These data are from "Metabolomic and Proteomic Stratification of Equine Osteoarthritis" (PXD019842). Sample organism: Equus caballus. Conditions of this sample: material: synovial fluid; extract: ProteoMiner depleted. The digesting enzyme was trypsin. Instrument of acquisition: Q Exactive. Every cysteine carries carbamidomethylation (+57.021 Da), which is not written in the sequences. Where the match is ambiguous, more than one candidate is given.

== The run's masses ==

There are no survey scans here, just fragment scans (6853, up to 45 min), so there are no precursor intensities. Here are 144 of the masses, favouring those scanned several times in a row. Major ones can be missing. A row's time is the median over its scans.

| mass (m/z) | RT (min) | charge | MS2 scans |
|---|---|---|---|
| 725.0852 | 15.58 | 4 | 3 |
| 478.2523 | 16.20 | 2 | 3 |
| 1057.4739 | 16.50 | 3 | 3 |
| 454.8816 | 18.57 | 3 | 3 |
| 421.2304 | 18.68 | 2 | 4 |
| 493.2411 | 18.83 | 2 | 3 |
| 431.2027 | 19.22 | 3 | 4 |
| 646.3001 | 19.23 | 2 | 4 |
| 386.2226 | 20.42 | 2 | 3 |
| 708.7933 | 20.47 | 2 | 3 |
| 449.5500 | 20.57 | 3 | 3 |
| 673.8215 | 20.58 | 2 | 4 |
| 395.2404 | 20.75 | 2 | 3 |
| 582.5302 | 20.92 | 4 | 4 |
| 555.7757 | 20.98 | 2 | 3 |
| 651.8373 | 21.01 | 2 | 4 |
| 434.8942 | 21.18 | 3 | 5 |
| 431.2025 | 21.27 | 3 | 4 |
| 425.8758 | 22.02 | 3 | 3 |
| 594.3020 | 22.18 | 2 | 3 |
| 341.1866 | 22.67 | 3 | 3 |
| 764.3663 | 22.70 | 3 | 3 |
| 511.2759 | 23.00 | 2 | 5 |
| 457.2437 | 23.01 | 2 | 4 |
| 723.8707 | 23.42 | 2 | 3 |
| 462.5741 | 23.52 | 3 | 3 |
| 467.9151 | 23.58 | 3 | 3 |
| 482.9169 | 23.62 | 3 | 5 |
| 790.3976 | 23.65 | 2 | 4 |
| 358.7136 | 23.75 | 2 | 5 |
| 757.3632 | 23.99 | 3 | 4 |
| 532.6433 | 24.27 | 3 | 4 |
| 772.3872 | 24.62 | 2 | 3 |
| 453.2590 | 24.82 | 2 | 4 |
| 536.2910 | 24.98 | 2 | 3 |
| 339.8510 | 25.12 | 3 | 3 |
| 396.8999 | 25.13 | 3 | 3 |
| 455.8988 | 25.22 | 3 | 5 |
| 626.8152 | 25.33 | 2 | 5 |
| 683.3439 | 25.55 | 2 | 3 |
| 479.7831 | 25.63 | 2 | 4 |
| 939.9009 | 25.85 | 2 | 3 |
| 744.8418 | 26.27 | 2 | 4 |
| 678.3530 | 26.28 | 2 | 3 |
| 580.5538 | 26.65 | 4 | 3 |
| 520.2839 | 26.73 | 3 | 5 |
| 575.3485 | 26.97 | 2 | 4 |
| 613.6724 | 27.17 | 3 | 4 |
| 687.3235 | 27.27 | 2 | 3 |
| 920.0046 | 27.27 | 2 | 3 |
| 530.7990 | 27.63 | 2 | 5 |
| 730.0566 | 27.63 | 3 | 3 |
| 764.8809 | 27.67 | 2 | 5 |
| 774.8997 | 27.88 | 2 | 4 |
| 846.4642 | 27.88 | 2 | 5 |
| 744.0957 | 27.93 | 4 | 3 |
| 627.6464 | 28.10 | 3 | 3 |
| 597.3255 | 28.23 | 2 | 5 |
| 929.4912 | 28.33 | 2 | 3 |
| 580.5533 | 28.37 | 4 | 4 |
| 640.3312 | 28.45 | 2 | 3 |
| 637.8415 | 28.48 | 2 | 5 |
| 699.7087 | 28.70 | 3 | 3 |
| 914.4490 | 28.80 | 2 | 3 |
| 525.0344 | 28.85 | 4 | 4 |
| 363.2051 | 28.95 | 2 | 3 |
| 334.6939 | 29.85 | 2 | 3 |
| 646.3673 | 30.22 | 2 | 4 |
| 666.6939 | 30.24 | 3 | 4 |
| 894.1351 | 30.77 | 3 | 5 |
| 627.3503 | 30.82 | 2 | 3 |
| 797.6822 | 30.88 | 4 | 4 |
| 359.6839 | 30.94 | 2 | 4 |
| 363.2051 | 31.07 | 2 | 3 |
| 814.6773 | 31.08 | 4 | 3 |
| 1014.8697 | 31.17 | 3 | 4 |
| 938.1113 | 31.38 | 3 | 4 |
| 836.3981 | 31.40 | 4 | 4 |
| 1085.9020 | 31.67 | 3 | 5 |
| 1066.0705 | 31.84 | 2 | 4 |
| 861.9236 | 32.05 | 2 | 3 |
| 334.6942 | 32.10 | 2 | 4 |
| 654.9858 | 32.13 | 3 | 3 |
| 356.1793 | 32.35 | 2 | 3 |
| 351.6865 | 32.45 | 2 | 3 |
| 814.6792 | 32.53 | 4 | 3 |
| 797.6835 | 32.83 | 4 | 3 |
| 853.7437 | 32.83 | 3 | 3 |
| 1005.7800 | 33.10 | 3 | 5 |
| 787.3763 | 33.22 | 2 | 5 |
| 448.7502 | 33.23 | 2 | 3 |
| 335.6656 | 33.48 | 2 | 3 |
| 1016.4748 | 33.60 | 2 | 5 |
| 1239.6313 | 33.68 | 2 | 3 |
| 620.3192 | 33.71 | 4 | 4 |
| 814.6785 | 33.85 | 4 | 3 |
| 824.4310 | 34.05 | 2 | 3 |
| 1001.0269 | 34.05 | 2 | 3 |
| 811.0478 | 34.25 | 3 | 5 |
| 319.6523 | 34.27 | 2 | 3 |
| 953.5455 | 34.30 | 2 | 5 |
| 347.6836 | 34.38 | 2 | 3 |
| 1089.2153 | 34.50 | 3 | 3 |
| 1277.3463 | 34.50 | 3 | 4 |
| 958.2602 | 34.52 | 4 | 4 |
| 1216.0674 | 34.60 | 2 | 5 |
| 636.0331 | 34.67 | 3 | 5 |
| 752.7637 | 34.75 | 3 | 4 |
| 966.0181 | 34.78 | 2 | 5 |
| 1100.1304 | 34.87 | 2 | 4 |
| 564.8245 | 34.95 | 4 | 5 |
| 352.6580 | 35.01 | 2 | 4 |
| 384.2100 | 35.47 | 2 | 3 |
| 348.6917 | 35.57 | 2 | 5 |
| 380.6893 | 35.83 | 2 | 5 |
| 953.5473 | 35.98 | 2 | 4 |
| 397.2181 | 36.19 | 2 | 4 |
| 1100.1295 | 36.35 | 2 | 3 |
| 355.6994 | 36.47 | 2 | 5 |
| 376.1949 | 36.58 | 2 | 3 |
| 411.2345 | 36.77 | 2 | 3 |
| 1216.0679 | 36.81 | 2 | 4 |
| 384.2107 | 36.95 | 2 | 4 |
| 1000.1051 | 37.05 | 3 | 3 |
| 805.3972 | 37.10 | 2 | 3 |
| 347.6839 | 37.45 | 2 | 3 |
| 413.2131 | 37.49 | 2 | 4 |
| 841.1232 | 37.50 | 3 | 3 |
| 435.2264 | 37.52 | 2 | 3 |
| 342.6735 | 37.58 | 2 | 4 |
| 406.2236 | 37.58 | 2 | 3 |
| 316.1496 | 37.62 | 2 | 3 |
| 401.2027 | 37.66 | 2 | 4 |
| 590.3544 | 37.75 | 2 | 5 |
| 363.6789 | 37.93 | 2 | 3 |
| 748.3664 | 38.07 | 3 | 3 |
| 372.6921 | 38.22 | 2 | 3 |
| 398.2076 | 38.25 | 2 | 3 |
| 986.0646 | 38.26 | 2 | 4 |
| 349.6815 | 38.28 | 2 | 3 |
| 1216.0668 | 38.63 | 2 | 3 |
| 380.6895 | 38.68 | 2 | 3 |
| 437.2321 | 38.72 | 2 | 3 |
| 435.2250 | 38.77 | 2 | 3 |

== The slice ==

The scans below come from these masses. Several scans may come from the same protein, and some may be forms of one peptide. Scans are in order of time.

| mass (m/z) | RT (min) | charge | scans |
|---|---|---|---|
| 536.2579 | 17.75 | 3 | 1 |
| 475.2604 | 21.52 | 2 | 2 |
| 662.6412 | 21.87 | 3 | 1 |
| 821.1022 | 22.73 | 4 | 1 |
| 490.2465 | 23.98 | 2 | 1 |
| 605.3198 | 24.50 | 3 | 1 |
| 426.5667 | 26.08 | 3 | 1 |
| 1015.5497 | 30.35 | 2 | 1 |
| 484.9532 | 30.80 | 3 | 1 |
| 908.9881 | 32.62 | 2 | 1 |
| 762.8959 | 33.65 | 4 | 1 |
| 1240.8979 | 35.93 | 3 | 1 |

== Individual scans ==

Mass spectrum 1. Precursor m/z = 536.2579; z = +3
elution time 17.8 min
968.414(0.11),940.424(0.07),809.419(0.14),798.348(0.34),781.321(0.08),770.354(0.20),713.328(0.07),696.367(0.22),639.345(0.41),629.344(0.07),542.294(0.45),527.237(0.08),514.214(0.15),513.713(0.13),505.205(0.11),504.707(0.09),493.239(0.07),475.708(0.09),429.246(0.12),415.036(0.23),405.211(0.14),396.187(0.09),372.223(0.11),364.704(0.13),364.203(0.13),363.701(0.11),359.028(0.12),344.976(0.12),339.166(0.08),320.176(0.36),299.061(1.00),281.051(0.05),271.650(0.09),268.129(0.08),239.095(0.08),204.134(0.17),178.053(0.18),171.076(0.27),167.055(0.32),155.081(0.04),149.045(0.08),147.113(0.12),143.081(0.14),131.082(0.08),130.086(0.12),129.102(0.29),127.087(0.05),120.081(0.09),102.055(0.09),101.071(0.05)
Assigned peaks:
y1 +K	147.113
y2 +G	204.134
y4 +PA	372.223
y5 +G	429.246
y6 +P[Oxidation]	542.294
y6++	271.650
y7 +P	639.345
y7++	320.176
y8 +G	696.367
y9 +P[Oxidation]	809.419
y9++	405.211
b9	798.348
b11 +P[Oxidation]G	968.414
y1-H2O	129.102
y1-NH3	130.086
b9-NH3	781.321
b11-H2O++	475.708
a9	770.354
a11	940.424
int. P[Oxidation]GP	268.129
int. P[Oxidation]GPA	339.166
int. P[Oxidation]GPAG	396.187
int. PP[Oxidation]GPAG	493.239
imm. E	102.055
Top candidate: NGERGGP[Oxidation]GGP[Oxidation]GPP[Oxidation]GPAGK
Assignment confidence: 35%
Source protein: Collagen type III alpha 1 chain (COL3A1, A0A9L0T3T3), if the peptide is right

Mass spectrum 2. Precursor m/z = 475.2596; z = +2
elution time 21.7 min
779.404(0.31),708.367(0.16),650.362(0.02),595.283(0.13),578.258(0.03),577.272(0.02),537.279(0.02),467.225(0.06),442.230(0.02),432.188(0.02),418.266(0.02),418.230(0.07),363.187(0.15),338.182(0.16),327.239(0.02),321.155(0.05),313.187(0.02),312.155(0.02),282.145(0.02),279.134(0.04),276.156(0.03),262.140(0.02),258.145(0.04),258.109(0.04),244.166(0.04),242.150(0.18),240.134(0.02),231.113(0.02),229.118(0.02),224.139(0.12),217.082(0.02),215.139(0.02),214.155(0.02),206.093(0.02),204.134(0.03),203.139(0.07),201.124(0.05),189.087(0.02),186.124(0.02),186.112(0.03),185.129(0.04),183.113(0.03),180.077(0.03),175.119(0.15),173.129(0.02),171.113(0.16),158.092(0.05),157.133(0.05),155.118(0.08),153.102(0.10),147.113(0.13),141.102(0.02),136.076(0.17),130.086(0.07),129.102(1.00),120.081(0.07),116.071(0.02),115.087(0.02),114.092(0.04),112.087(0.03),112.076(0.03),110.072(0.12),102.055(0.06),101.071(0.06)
Assigned peaks: nothing assigned
Top candidate: not identified

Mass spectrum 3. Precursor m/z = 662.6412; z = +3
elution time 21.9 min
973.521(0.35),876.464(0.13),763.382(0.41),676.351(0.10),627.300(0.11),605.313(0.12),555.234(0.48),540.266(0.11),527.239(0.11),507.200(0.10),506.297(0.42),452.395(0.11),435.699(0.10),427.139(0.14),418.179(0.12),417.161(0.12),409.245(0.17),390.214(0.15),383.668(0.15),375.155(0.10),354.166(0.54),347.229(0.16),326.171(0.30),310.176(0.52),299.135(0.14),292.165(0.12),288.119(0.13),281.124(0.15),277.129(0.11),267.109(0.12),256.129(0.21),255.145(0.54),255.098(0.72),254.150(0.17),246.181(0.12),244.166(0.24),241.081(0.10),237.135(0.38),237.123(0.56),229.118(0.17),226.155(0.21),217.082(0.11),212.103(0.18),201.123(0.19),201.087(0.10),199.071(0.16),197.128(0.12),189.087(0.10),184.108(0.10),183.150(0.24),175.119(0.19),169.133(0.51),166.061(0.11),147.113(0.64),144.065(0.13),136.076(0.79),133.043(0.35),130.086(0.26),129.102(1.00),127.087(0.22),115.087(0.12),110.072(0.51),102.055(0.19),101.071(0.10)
Assigned peaks:
y1 +K	147.113
y3 +SI	347.229
y5 +EE	605.313
y6 +A	676.351
y7 +S	763.382
y8 +L	876.464
y9 +P	973.521
b3 +KCE	418.179
b4 +H	555.234
b6++ +PN	383.668
b8++ +SC	507.200
y1-H2O	129.102
y1-NH3	130.086
b6-NH3++	375.155
a4	527.239
int. PNS-H2O	281.124
int. SAE	288.119
int. PNS	299.135
int. SAEE	417.161
int. CEH	427.139
int. PLSAEE	627.300
imm. E	102.055
imm. H	110.072
imm. C(cam)	133.043
Top candidate: KCEHPNSCPLSAEESIK
Assignment confidence: 99%
Source protein: Integrin beta-like protein 1 (ITGBL1, A0A9L0SZM1)

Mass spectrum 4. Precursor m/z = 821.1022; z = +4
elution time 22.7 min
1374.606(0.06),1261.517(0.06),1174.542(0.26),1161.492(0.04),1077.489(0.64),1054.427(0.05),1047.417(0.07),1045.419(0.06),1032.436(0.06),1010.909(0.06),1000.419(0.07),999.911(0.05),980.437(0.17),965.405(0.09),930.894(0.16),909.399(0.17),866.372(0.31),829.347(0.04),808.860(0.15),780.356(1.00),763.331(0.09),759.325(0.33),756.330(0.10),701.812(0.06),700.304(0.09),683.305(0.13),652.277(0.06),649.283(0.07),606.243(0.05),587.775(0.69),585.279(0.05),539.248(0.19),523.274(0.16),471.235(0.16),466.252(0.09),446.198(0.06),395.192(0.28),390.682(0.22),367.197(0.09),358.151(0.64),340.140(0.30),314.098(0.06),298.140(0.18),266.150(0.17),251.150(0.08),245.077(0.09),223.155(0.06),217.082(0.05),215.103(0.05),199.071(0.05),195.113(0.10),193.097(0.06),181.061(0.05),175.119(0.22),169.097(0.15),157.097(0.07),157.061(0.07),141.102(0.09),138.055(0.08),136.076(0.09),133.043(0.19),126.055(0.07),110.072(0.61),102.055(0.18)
Assigned peaks:
y1 +R	175.119
y4 +PGH	466.252
y5 +G	523.274
y6 +C	683.305
y7 +P	780.356
y7++	390.682
y8 +E	909.399
y9 +A	980.437
y10 +P	1077.489
y10++	539.248
y11 +P	1174.542
y11++	587.775
b3 +GYH	358.151
b4 +L	471.235
b5 +N	585.279
b6 +D	700.304
b7 +E	829.347
b11++	652.277
b12++ +V	701.812
b13++ +D	759.325
b14++ +V	808.860
b15++ +D	866.372
b16++ +E	930.894
b17++ +C	1010.909
b18++ +S	1054.427
y7-NH3	763.331
y8-H2O++	446.198
b3-H2O	340.140
b18-H2O++	1045.419
a2	193.097
int. PA-CO	141.102
int. PA	169.097
int. PP	195.113
int. VD	215.103
int. DE-CO	217.082
int. HL-CO	223.155
int. DE	245.077
int. HL	251.150
int. PPA	266.150
int. PAE	298.140
int. PPAE	395.192
int. PCGPGH	606.243
imm. E	102.055
imm. H	110.072
imm. C(cam)	133.043
imm. Y	136.076
Top candidate: GYHLNDEGTRCVDVDECSPPAEPCGPGHR
Assignment confidence: 99%
Source protein: Fibulin-1 (FBLN1, A0A3Q2GXX5)

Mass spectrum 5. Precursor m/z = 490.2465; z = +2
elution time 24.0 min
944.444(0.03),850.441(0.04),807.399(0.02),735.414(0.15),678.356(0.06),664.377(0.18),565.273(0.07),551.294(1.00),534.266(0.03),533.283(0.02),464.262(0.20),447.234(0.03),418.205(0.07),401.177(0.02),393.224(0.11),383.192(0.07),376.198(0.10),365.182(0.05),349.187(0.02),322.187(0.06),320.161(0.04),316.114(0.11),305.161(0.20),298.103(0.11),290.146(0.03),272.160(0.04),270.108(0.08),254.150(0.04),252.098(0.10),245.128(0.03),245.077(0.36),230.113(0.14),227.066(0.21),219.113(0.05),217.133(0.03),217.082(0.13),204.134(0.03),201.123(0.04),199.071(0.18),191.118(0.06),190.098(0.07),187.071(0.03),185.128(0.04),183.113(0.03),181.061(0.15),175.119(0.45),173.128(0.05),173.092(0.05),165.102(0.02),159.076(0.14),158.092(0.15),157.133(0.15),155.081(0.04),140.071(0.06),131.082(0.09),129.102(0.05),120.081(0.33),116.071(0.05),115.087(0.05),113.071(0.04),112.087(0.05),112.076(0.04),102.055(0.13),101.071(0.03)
Assigned peaks:
y1 +R	175.119
y2 +F	322.187
y3 +A	393.224
y4 +A	464.262
y5 +S	551.294
y6 +I	664.377
y7 +A	735.414
y8 +D	850.441
b2 +ED	245.077
b3 +A	316.114
y1-NH3	158.092
y2-NH3	305.161
y3-NH3	376.198
y4-NH3	447.234
y5-H2O	533.283
y5-NH3	534.266
b2-H2O	227.066
b3-H2O	298.103
a1	102.055
a2	217.082
int. SA-CO	131.082
int. AI-CO	157.133
int. SA	159.076
int. IS-CO	173.128
int. IS-H2O	183.113
int. AI	185.128
int. DA	187.071
int. AF-CO	191.118
int. IS	201.123
int. AF	219.113
int. SAA	230.113
int. AIS-H2O	254.150
int. AIS	272.160
imm. R-NH3	112.087
imm. F	120.081
Top candidate: EDAISAAFR
Assignment confidence: 99%
Source protein: Lumican (LUM, A0A9L0T021)

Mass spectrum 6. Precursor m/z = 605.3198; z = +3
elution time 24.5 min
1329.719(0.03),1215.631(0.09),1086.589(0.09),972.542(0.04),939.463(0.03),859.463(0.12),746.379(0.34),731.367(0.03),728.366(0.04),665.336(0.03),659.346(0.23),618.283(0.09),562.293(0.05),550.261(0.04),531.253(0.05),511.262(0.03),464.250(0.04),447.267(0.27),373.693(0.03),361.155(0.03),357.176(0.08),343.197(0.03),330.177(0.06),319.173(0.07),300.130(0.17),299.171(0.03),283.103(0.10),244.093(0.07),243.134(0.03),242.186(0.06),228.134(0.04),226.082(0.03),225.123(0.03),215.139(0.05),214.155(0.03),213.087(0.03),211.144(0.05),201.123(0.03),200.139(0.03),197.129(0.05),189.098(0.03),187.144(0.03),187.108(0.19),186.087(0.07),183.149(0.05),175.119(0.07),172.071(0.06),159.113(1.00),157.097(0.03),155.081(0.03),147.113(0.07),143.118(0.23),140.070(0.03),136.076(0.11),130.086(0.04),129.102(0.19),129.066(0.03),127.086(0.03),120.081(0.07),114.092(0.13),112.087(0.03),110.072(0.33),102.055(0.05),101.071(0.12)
Assigned peaks:
y1 +K	147.113
y4 +GSR	447.267
y5 +D	562.293
y6 +P	659.346
y6++	330.177
y7 +S	746.379
y7++	373.693
y8 +I	859.463
y9 +L	972.542
y10 +N	1086.589
y11 +E	1215.631
b2 +SV	187.108
y1-H2O	129.102
y1-NH3	130.086
a2	159.113
int. NG	172.071
int. GQ	186.087
int. NL-CO	200.139
int. IS	201.123
int. PD	213.087
int. IE-CO	215.139
int. IE-H2O	225.123
int. EN-H2O	226.082
int. NL	228.134
int. IE	243.134
int. EN	244.093
int. GQI	299.171
int. NGQ	300.130
int. IEN	357.176
imm. Q	101.071
imm. E	102.055
imm. R-NH3	112.087
Top candidate: SVNGQIENLISPDGSRK
Assignment confidence: 99%
Source protein: Collagen type III alpha 1 chain (COL3A1, A0A9L0T3T3)

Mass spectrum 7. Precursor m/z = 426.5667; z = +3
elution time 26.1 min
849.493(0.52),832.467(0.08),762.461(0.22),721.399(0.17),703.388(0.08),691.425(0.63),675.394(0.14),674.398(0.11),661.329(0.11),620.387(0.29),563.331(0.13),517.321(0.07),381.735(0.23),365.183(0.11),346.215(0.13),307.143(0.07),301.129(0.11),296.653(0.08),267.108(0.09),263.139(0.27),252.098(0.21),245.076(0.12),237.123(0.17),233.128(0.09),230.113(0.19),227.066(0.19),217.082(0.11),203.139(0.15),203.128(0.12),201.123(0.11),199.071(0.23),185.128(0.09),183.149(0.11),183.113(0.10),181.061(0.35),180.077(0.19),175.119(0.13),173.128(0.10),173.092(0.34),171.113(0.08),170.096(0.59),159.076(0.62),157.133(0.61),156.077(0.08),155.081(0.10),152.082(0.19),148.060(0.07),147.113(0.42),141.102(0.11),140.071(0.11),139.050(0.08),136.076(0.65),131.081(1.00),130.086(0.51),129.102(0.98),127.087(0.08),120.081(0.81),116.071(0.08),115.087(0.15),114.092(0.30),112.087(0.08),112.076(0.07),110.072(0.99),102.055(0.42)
Against scan 5, the neutral mass is about 298.20 Da heavier. Shared peaks include that scan's b2. Shifted by that mass: that scan's y2 to 620.387 (y5 here), y3 to 691.425 (y6 here), y4 to 762.461 (y7 here), y5 to 849.493 (y8 here).
Assigned peaks:
y1 +K	147.113
y5	620.387
y6 +A	691.425
y6++	346.215
y7 +A	762.461
y7++	381.735
y8 +S	849.493
b2 +ED	245.076
y1-H2O	129.102
y1-NH3	130.086
y6-NH3	674.398
y8-NH3	832.467
b2-H2O	227.066
a1	102.055
a2	217.082
int. SAA	230.113
imm. R-NH3	112.087
imm. F	120.081
Top candidate: EDAISAAFRGLK
Assignment confidence: 99%
Source protein: Lumican (LUM, A0A9L0T021)

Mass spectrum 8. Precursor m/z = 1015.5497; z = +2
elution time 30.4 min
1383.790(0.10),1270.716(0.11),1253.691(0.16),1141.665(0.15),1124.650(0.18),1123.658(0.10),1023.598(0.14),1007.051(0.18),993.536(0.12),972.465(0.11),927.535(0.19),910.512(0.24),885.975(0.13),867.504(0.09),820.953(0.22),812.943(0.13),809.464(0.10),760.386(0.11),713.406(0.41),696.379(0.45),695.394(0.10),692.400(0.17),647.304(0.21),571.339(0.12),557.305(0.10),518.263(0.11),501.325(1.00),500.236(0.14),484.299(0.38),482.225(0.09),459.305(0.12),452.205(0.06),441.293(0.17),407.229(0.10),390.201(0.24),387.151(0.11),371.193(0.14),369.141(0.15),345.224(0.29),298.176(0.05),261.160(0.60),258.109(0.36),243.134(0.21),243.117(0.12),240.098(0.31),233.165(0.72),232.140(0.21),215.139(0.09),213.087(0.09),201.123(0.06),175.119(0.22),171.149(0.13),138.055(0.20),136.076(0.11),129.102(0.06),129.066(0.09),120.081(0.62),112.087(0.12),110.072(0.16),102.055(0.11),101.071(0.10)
Assigned peaks:
y1 +R	175.119
y2 +G	232.140
y4 +LR	501.325
y6 +PD	713.406
y8 +TI	927.535
y10 +TI	1141.665
y10++	571.339
y11 +E	1270.716
y12 +L	1383.790
y12++	692.400
y14++ +QE	820.953
b2 +FL	261.160
b3 +E	390.201
b4 +Q	518.263
b5 +E	647.304
b6 +L	760.386
y4-NH3	484.299
y6-H2O	695.394
y6-NH3	696.379
y7-NH3	809.464
y8-NH3	910.512
y9-NH3	1023.598
y10-H2O	1123.658
y10-NH3	1124.650
y11-NH3	1253.691
b8-H2O	972.465
a2	233.165
int. PD	213.087
int. TI	215.139
int. EQ-H2O	240.098
int. LE	243.134
int. EQ	258.109
int. EQE-H2O	369.141
int. LEQ	371.193
int. EQE	387.151
int. LEQE	500.236
imm. Q	101.071
imm. E	102.055
imm. R-NH3	112.087
imm. F	120.081
Top candidate: FLEQELETITIPDLRGR
Assignment confidence: 99%
Source protein: Phospholipid transfer protein (PLTP, F7CR03)

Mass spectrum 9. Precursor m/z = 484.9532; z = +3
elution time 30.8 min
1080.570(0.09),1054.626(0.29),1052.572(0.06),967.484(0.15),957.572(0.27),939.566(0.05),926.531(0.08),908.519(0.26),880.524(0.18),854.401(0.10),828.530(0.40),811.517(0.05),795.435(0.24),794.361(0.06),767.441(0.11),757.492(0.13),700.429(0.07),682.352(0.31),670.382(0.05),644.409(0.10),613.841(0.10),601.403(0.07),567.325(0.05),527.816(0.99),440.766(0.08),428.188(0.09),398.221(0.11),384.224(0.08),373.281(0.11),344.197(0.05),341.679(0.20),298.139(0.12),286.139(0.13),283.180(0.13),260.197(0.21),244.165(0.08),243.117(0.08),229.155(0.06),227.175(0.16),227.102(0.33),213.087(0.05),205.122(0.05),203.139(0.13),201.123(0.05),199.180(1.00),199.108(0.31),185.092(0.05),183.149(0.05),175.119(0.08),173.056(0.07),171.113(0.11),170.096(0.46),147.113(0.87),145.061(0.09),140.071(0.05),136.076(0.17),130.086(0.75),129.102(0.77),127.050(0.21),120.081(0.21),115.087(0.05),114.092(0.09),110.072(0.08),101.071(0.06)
Assigned peaks:
y1 +K	147.113
y2 +L	260.197
y3 +L	373.281
y5 +RD	644.409
y6 +L	757.492
y7 +A	828.530
y8 +E	957.572
y9 +P	1054.626
y9++	527.816
y11++ +GD	613.841
y12++ +L	670.382
b2 +IL	227.175
b10	1080.570
y1-H2O	129.102
y1-NH3	130.086
y8-H2O	939.566
a2	199.180
a10	1052.572
int. GD-CO	145.061
int. LG	171.113
int. GD	173.056
int. DP-CO	185.092
int. PE-CO	199.108
int. DP	213.087
int. PE	227.102
int. LGD	286.139
int. PEA	298.139
int. PEALR	567.325
int. PEALRD	682.352
Top candidate: ILGDPEALRDLLK
Assignment confidence: 99%
Source protein: Transforming growth factor-beta-induced protein ig-h3 (TGFBI, F6VB94)

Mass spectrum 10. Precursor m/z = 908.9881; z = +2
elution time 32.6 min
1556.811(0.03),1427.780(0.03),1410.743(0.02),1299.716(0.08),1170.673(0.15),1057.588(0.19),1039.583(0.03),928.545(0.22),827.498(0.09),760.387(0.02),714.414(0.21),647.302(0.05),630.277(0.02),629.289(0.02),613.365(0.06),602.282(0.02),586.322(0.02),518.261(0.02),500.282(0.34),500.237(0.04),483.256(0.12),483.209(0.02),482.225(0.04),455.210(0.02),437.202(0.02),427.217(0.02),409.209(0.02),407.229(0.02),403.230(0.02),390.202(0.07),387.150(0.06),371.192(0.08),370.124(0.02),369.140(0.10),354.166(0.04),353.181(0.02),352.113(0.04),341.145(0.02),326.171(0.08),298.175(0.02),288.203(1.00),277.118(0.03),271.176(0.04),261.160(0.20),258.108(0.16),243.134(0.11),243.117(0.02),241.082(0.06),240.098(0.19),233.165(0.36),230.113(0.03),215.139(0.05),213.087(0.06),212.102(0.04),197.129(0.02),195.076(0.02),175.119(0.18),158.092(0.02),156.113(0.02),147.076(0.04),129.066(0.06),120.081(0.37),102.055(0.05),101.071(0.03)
Relative to scan 8, this peptide measures about 213.12 Da lighter. Shared peaks include that scan's b2, b3, b4, b5, b6 and y1. Moved by the same mass: that scan's y4 to 288.203 (y2 here), y6 to 500.282 (y4 here), y8 to 714.414 (y6 here), y10 to 928.545 (y8 here), y11 to 1057.588 (y9 here).
Assigned peaks:
y1 +R	175.119
y2 +L	288.203
y3 +D	403.230
y4 +P	500.282
y5 +I	613.365
y6 +T	714.414
y7 +I	827.498
y8 +T	928.545
y9 +E	1057.588
y10 +L	1170.673
y11 +E	1299.716
y12 +Q	1427.780
y13 +E	1556.811
b2 +FL	261.160
b3 +E	390.202
b4 +Q	518.261
b5 +E	647.302
b6 +L	760.387
y1-NH3	158.092
y2-NH3	271.176
y4-NH3	483.256
y9-H2O	1039.583
y12-NH3	1410.743
b5-H2O	629.289
b5-NH3	630.277
a2	233.165
int. TI-H2O	197.129
int. PD	213.087
int. TI	215.139
int. EQ-CO	230.113
int. EQ-H2O	240.098
int. LE	243.134
int. EQ	258.108
int. IPD	326.171
int. LEQ-H2O	353.181
int. EQE-H2O	369.140
int. LEQ	371.192
int. EQE	387.150
int. TIPD	427.217
int. LEQE	500.237
imm. Q	101.071
imm. E	102.055
imm. F	120.081
Top candidate: FLEQELETITIPDLR
Assignment confidence: 99%
Source protein: Phospholipid transfer protein (PLTP, F7CR03)

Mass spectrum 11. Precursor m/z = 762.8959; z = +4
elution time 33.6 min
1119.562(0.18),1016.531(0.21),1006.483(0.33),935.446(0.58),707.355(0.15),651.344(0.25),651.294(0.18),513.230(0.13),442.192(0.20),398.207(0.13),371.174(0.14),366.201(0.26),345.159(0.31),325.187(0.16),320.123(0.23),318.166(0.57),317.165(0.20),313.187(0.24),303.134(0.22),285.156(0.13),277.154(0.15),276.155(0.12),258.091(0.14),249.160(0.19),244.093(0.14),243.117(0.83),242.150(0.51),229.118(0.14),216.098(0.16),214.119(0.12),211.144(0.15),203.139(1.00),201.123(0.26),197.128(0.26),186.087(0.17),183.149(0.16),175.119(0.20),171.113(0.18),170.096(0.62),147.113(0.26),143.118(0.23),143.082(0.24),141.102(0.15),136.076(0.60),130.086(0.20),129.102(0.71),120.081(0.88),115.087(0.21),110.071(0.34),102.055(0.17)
Assigned peaks:
y1 +K	147.113
y2 +E	276.155
y8	935.446
y9 +A	1006.483
y10 +L	1119.562
b2 +AA	143.082
b3 +V	242.150
b4 +A	313.187
y1-H2O	129.102
y1-NH3	130.086
a2	115.087
int. ASG	216.098
int. GLN	285.156
int. PTNE	442.192
int. PTNEA	513.230
imm. E	102.055
imm. F	120.081
Top candidate: AAVAASGLNTLLEGDGQFTLLAPTNEAFEK
Assignment confidence: 90%
Source protein: Transforming growth factor-beta-induced protein ig-h3 (TGFBI, F6VB94)

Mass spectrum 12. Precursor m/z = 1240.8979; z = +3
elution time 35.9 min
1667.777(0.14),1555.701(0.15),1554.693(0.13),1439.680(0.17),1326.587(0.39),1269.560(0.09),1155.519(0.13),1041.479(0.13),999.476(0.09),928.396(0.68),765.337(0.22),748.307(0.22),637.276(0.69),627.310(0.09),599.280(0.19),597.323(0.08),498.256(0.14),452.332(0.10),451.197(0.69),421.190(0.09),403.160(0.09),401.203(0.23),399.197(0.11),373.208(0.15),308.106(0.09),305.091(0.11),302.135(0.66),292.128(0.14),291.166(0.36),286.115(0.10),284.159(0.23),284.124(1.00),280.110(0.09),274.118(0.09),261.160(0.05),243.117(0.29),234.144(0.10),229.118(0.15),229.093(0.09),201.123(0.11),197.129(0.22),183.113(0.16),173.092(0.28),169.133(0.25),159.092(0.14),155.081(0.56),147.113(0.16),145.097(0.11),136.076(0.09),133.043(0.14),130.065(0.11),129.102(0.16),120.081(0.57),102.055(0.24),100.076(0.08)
Assigned peaks:
y1 +K	147.113
y2 +S	234.144
y3 +G	291.166
y4 +C	451.197
y5 +W	637.276
y6 +Q	765.337
y7 +Y	928.396
y8 +I	1041.479
y9 +N	1155.519
y10 +N	1269.560
y11 +G	1326.587
y12 +L	1439.680
y13 +D	1554.693
y14 +L	1667.777
b2 +AT	173.092
b3 +E	302.135
b4 +V	401.203
b5 +P	498.256
b6 +V	597.323
b9 +SWE	999.476
y1-H2O	129.102
y6-NH3	748.307
b2-H2O	155.081
b3-H2O	284.124
a2	145.097
a4	373.208
int. VP-CO	169.133
int. VP	197.129
int. EV-CO	201.123
int. NN	229.093
int. EV	229.118
int. FI	261.160
int. SW	274.118
int. CF-CO	280.110
int. PVS	284.159
int. NNG	286.115
int. YQ	292.128
int. CGS	305.091
int. CF	308.106
int. LGNN	399.197
int. SWE	403.160
int. CFI	421.190
int. PVSWE	599.280
imm. E	102.055
imm. F	120.081
imm. C(cam)	133.043
imm. Y	136.076
imm. W	159.092
y13 M+1	1555.701
Top candidate: ATEVPVSWESFNNGDCFILDLGNNIYQWCGSK
Assignment confidence: 99%
Source protein: Gelsolin (GSN, Q28372)

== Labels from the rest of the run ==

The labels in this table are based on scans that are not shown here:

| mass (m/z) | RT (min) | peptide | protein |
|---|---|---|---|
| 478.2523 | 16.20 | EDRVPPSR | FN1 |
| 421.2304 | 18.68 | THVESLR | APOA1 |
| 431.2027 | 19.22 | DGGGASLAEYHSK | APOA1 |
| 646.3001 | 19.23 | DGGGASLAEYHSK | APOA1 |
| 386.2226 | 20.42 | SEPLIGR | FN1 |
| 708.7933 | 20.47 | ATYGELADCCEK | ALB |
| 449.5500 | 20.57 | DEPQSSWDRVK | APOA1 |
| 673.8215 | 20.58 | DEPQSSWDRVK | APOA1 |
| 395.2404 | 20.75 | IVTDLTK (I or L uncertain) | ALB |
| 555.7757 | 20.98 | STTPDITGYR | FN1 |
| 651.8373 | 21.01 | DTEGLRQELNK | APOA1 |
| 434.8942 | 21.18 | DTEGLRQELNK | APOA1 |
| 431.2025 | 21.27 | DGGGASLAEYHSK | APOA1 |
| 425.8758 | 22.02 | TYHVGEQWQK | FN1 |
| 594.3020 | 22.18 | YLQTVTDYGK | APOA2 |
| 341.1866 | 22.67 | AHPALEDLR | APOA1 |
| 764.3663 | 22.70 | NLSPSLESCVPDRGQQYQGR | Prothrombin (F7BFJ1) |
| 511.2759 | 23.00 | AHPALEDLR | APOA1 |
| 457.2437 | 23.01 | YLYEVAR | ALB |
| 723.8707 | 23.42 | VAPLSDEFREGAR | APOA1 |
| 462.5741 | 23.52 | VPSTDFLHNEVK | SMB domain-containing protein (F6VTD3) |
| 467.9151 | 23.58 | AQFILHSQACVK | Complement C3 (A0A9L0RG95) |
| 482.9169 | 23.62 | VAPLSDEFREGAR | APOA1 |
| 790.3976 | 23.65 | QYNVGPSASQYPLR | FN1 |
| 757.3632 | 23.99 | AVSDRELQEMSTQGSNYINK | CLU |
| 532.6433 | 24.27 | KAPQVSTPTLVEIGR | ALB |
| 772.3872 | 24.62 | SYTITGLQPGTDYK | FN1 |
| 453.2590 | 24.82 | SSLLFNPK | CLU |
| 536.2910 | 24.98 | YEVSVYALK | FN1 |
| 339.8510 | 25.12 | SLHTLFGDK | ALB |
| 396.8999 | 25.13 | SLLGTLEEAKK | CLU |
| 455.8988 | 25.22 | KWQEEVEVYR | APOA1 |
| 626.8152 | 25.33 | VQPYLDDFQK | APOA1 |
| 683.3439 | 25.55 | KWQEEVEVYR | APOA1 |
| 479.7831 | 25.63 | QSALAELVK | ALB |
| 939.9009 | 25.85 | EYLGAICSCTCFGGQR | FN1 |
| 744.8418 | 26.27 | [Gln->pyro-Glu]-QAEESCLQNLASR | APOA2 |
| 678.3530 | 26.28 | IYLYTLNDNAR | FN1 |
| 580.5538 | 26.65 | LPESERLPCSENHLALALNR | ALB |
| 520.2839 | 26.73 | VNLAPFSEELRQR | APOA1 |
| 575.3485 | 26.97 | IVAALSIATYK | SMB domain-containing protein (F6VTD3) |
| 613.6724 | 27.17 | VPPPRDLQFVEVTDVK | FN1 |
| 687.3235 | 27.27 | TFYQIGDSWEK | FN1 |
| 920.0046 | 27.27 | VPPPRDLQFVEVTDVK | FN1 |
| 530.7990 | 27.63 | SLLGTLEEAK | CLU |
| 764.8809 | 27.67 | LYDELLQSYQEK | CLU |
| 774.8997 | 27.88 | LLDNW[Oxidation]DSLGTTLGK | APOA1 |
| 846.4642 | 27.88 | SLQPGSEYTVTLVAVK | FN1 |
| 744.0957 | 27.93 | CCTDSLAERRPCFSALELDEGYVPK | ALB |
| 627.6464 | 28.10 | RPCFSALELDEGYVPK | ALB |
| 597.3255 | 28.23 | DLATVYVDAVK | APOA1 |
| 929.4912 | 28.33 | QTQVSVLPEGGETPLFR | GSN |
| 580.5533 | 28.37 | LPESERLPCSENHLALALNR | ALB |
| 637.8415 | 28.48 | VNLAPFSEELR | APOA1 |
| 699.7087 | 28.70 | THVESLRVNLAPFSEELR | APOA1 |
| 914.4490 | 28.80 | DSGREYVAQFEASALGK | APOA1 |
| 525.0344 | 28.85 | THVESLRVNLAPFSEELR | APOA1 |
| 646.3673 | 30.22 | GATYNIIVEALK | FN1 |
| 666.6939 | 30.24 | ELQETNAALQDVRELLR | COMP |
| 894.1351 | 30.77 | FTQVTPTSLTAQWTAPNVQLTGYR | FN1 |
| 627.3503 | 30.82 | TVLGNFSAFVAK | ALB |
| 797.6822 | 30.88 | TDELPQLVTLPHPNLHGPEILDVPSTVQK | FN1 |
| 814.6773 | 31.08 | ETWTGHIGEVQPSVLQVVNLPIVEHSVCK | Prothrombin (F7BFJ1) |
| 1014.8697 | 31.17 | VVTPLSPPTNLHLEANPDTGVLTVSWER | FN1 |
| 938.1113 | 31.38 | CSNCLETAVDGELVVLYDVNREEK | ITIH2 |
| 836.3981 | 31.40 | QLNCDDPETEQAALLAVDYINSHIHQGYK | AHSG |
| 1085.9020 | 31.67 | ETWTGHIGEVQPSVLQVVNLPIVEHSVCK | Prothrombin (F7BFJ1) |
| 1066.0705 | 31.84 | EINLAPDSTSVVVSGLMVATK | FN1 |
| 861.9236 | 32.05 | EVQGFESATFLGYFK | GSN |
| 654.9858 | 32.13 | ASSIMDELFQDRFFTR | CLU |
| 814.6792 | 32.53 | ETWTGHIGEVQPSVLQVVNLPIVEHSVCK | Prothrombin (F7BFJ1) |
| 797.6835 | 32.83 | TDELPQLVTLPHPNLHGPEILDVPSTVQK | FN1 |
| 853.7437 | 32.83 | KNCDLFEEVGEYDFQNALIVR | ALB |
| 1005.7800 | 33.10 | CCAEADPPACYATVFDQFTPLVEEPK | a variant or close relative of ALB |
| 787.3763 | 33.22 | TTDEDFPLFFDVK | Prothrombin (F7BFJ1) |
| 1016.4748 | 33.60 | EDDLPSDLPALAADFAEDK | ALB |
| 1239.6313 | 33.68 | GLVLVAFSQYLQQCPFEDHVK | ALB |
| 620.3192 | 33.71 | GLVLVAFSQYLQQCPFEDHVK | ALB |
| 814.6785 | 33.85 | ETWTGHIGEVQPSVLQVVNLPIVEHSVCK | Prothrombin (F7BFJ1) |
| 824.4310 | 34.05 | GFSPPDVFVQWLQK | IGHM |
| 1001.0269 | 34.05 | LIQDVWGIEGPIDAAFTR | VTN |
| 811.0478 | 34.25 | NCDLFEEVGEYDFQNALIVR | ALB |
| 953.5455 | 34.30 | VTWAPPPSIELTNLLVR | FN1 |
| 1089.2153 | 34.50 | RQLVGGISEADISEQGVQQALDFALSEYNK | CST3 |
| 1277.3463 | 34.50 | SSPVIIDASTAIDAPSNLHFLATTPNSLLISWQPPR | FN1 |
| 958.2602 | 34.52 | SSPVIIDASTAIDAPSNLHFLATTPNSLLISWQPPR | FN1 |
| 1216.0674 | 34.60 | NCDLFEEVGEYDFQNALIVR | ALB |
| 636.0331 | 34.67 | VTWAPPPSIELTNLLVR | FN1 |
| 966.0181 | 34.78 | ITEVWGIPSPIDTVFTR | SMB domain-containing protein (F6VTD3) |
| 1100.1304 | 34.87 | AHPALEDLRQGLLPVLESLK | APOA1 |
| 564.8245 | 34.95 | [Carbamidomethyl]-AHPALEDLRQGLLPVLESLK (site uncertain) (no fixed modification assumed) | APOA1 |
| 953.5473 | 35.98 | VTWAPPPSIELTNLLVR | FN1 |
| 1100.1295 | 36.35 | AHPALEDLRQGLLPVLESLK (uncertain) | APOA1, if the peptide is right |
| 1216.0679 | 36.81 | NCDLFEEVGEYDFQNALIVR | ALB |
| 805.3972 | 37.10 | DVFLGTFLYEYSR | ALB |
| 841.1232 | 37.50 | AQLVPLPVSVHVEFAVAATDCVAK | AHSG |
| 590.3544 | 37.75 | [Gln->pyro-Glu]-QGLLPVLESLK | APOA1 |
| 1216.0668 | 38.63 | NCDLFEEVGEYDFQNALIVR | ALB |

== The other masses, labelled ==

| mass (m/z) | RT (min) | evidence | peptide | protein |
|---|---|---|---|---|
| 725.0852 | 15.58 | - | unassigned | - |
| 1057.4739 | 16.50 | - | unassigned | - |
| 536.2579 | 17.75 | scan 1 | NGERGGP[Oxidation]GGP[Oxidation]GPP[Oxidation]GPAGK (only a guess) | COL3A1, if the peptide is right |
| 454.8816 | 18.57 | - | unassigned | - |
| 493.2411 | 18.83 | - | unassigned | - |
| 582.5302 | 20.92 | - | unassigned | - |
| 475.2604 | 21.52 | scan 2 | unassigned | - |
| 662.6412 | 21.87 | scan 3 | KCEHPNSCPLSAEESIK | ITGBL1 |
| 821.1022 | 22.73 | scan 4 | GYHLNDEGTRCVDVDECSPPAEPCGPGHR | FBLN1 |
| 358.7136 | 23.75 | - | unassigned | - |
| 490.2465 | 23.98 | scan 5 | EDAISAAFR | LUM |
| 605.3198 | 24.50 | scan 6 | SVNGQIENLISPDGSRK | COL3A1 |
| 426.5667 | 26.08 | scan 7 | EDAISAAFRGLK | LUM |
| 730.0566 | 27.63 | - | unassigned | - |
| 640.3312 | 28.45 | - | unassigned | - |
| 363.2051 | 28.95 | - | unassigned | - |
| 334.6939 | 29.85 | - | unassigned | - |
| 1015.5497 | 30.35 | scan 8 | FLEQELETITIPDLRGR | PLTP |
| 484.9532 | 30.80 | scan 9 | ILGDPEALRDLLK | TGFBI |
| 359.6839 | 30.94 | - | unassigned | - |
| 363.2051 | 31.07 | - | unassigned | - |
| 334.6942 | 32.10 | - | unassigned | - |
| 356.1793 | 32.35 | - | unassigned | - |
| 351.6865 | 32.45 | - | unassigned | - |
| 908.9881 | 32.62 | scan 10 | FLEQELETITIPDLR | PLTP |
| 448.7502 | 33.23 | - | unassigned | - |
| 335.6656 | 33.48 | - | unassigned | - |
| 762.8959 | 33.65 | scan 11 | AAVAASGLNTLLEGDGQFTLLAPTNEAFEK | TGFBI |
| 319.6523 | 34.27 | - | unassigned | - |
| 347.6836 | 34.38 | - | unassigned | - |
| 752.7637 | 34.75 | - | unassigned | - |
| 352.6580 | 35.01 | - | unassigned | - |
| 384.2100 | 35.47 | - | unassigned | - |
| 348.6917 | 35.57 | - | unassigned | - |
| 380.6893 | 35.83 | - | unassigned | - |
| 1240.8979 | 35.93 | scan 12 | ATEVPVSWESFNNGDCFILDLGNNIYQWCGSK | GSN |
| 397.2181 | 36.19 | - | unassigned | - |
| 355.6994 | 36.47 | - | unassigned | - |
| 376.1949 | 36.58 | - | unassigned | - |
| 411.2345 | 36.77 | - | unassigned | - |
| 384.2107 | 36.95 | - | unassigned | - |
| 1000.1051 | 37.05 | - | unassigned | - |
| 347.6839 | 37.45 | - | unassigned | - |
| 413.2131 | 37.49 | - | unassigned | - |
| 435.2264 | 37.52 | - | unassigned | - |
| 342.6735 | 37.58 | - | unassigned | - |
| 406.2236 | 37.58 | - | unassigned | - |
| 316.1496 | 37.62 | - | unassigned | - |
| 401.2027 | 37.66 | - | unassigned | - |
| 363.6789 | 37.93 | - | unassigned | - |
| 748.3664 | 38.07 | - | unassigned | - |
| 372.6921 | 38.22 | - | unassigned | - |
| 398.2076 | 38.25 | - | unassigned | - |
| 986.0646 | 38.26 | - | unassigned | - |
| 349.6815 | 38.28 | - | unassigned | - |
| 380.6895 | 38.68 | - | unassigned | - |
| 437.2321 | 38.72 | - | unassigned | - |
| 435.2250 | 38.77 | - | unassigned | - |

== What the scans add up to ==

- Scans 5 and 7: 2 peptides of Lumican (LUM, A0A9L0T021). These scans cover residues 189-200 of its 354 residues.
- Scans 8 and 10: 2 peptides of Phospholipid transfer protein (PLTP, F7CR03). These scans cover residues 92-108 of its 547 residues.
- Scans 9 and 11: 2 peptides of Transforming growth factor-beta-induced protein ig-h3 (TGFBI, F6VB94). These scans cover residues 295-324 and 333-345 of its 720 residues.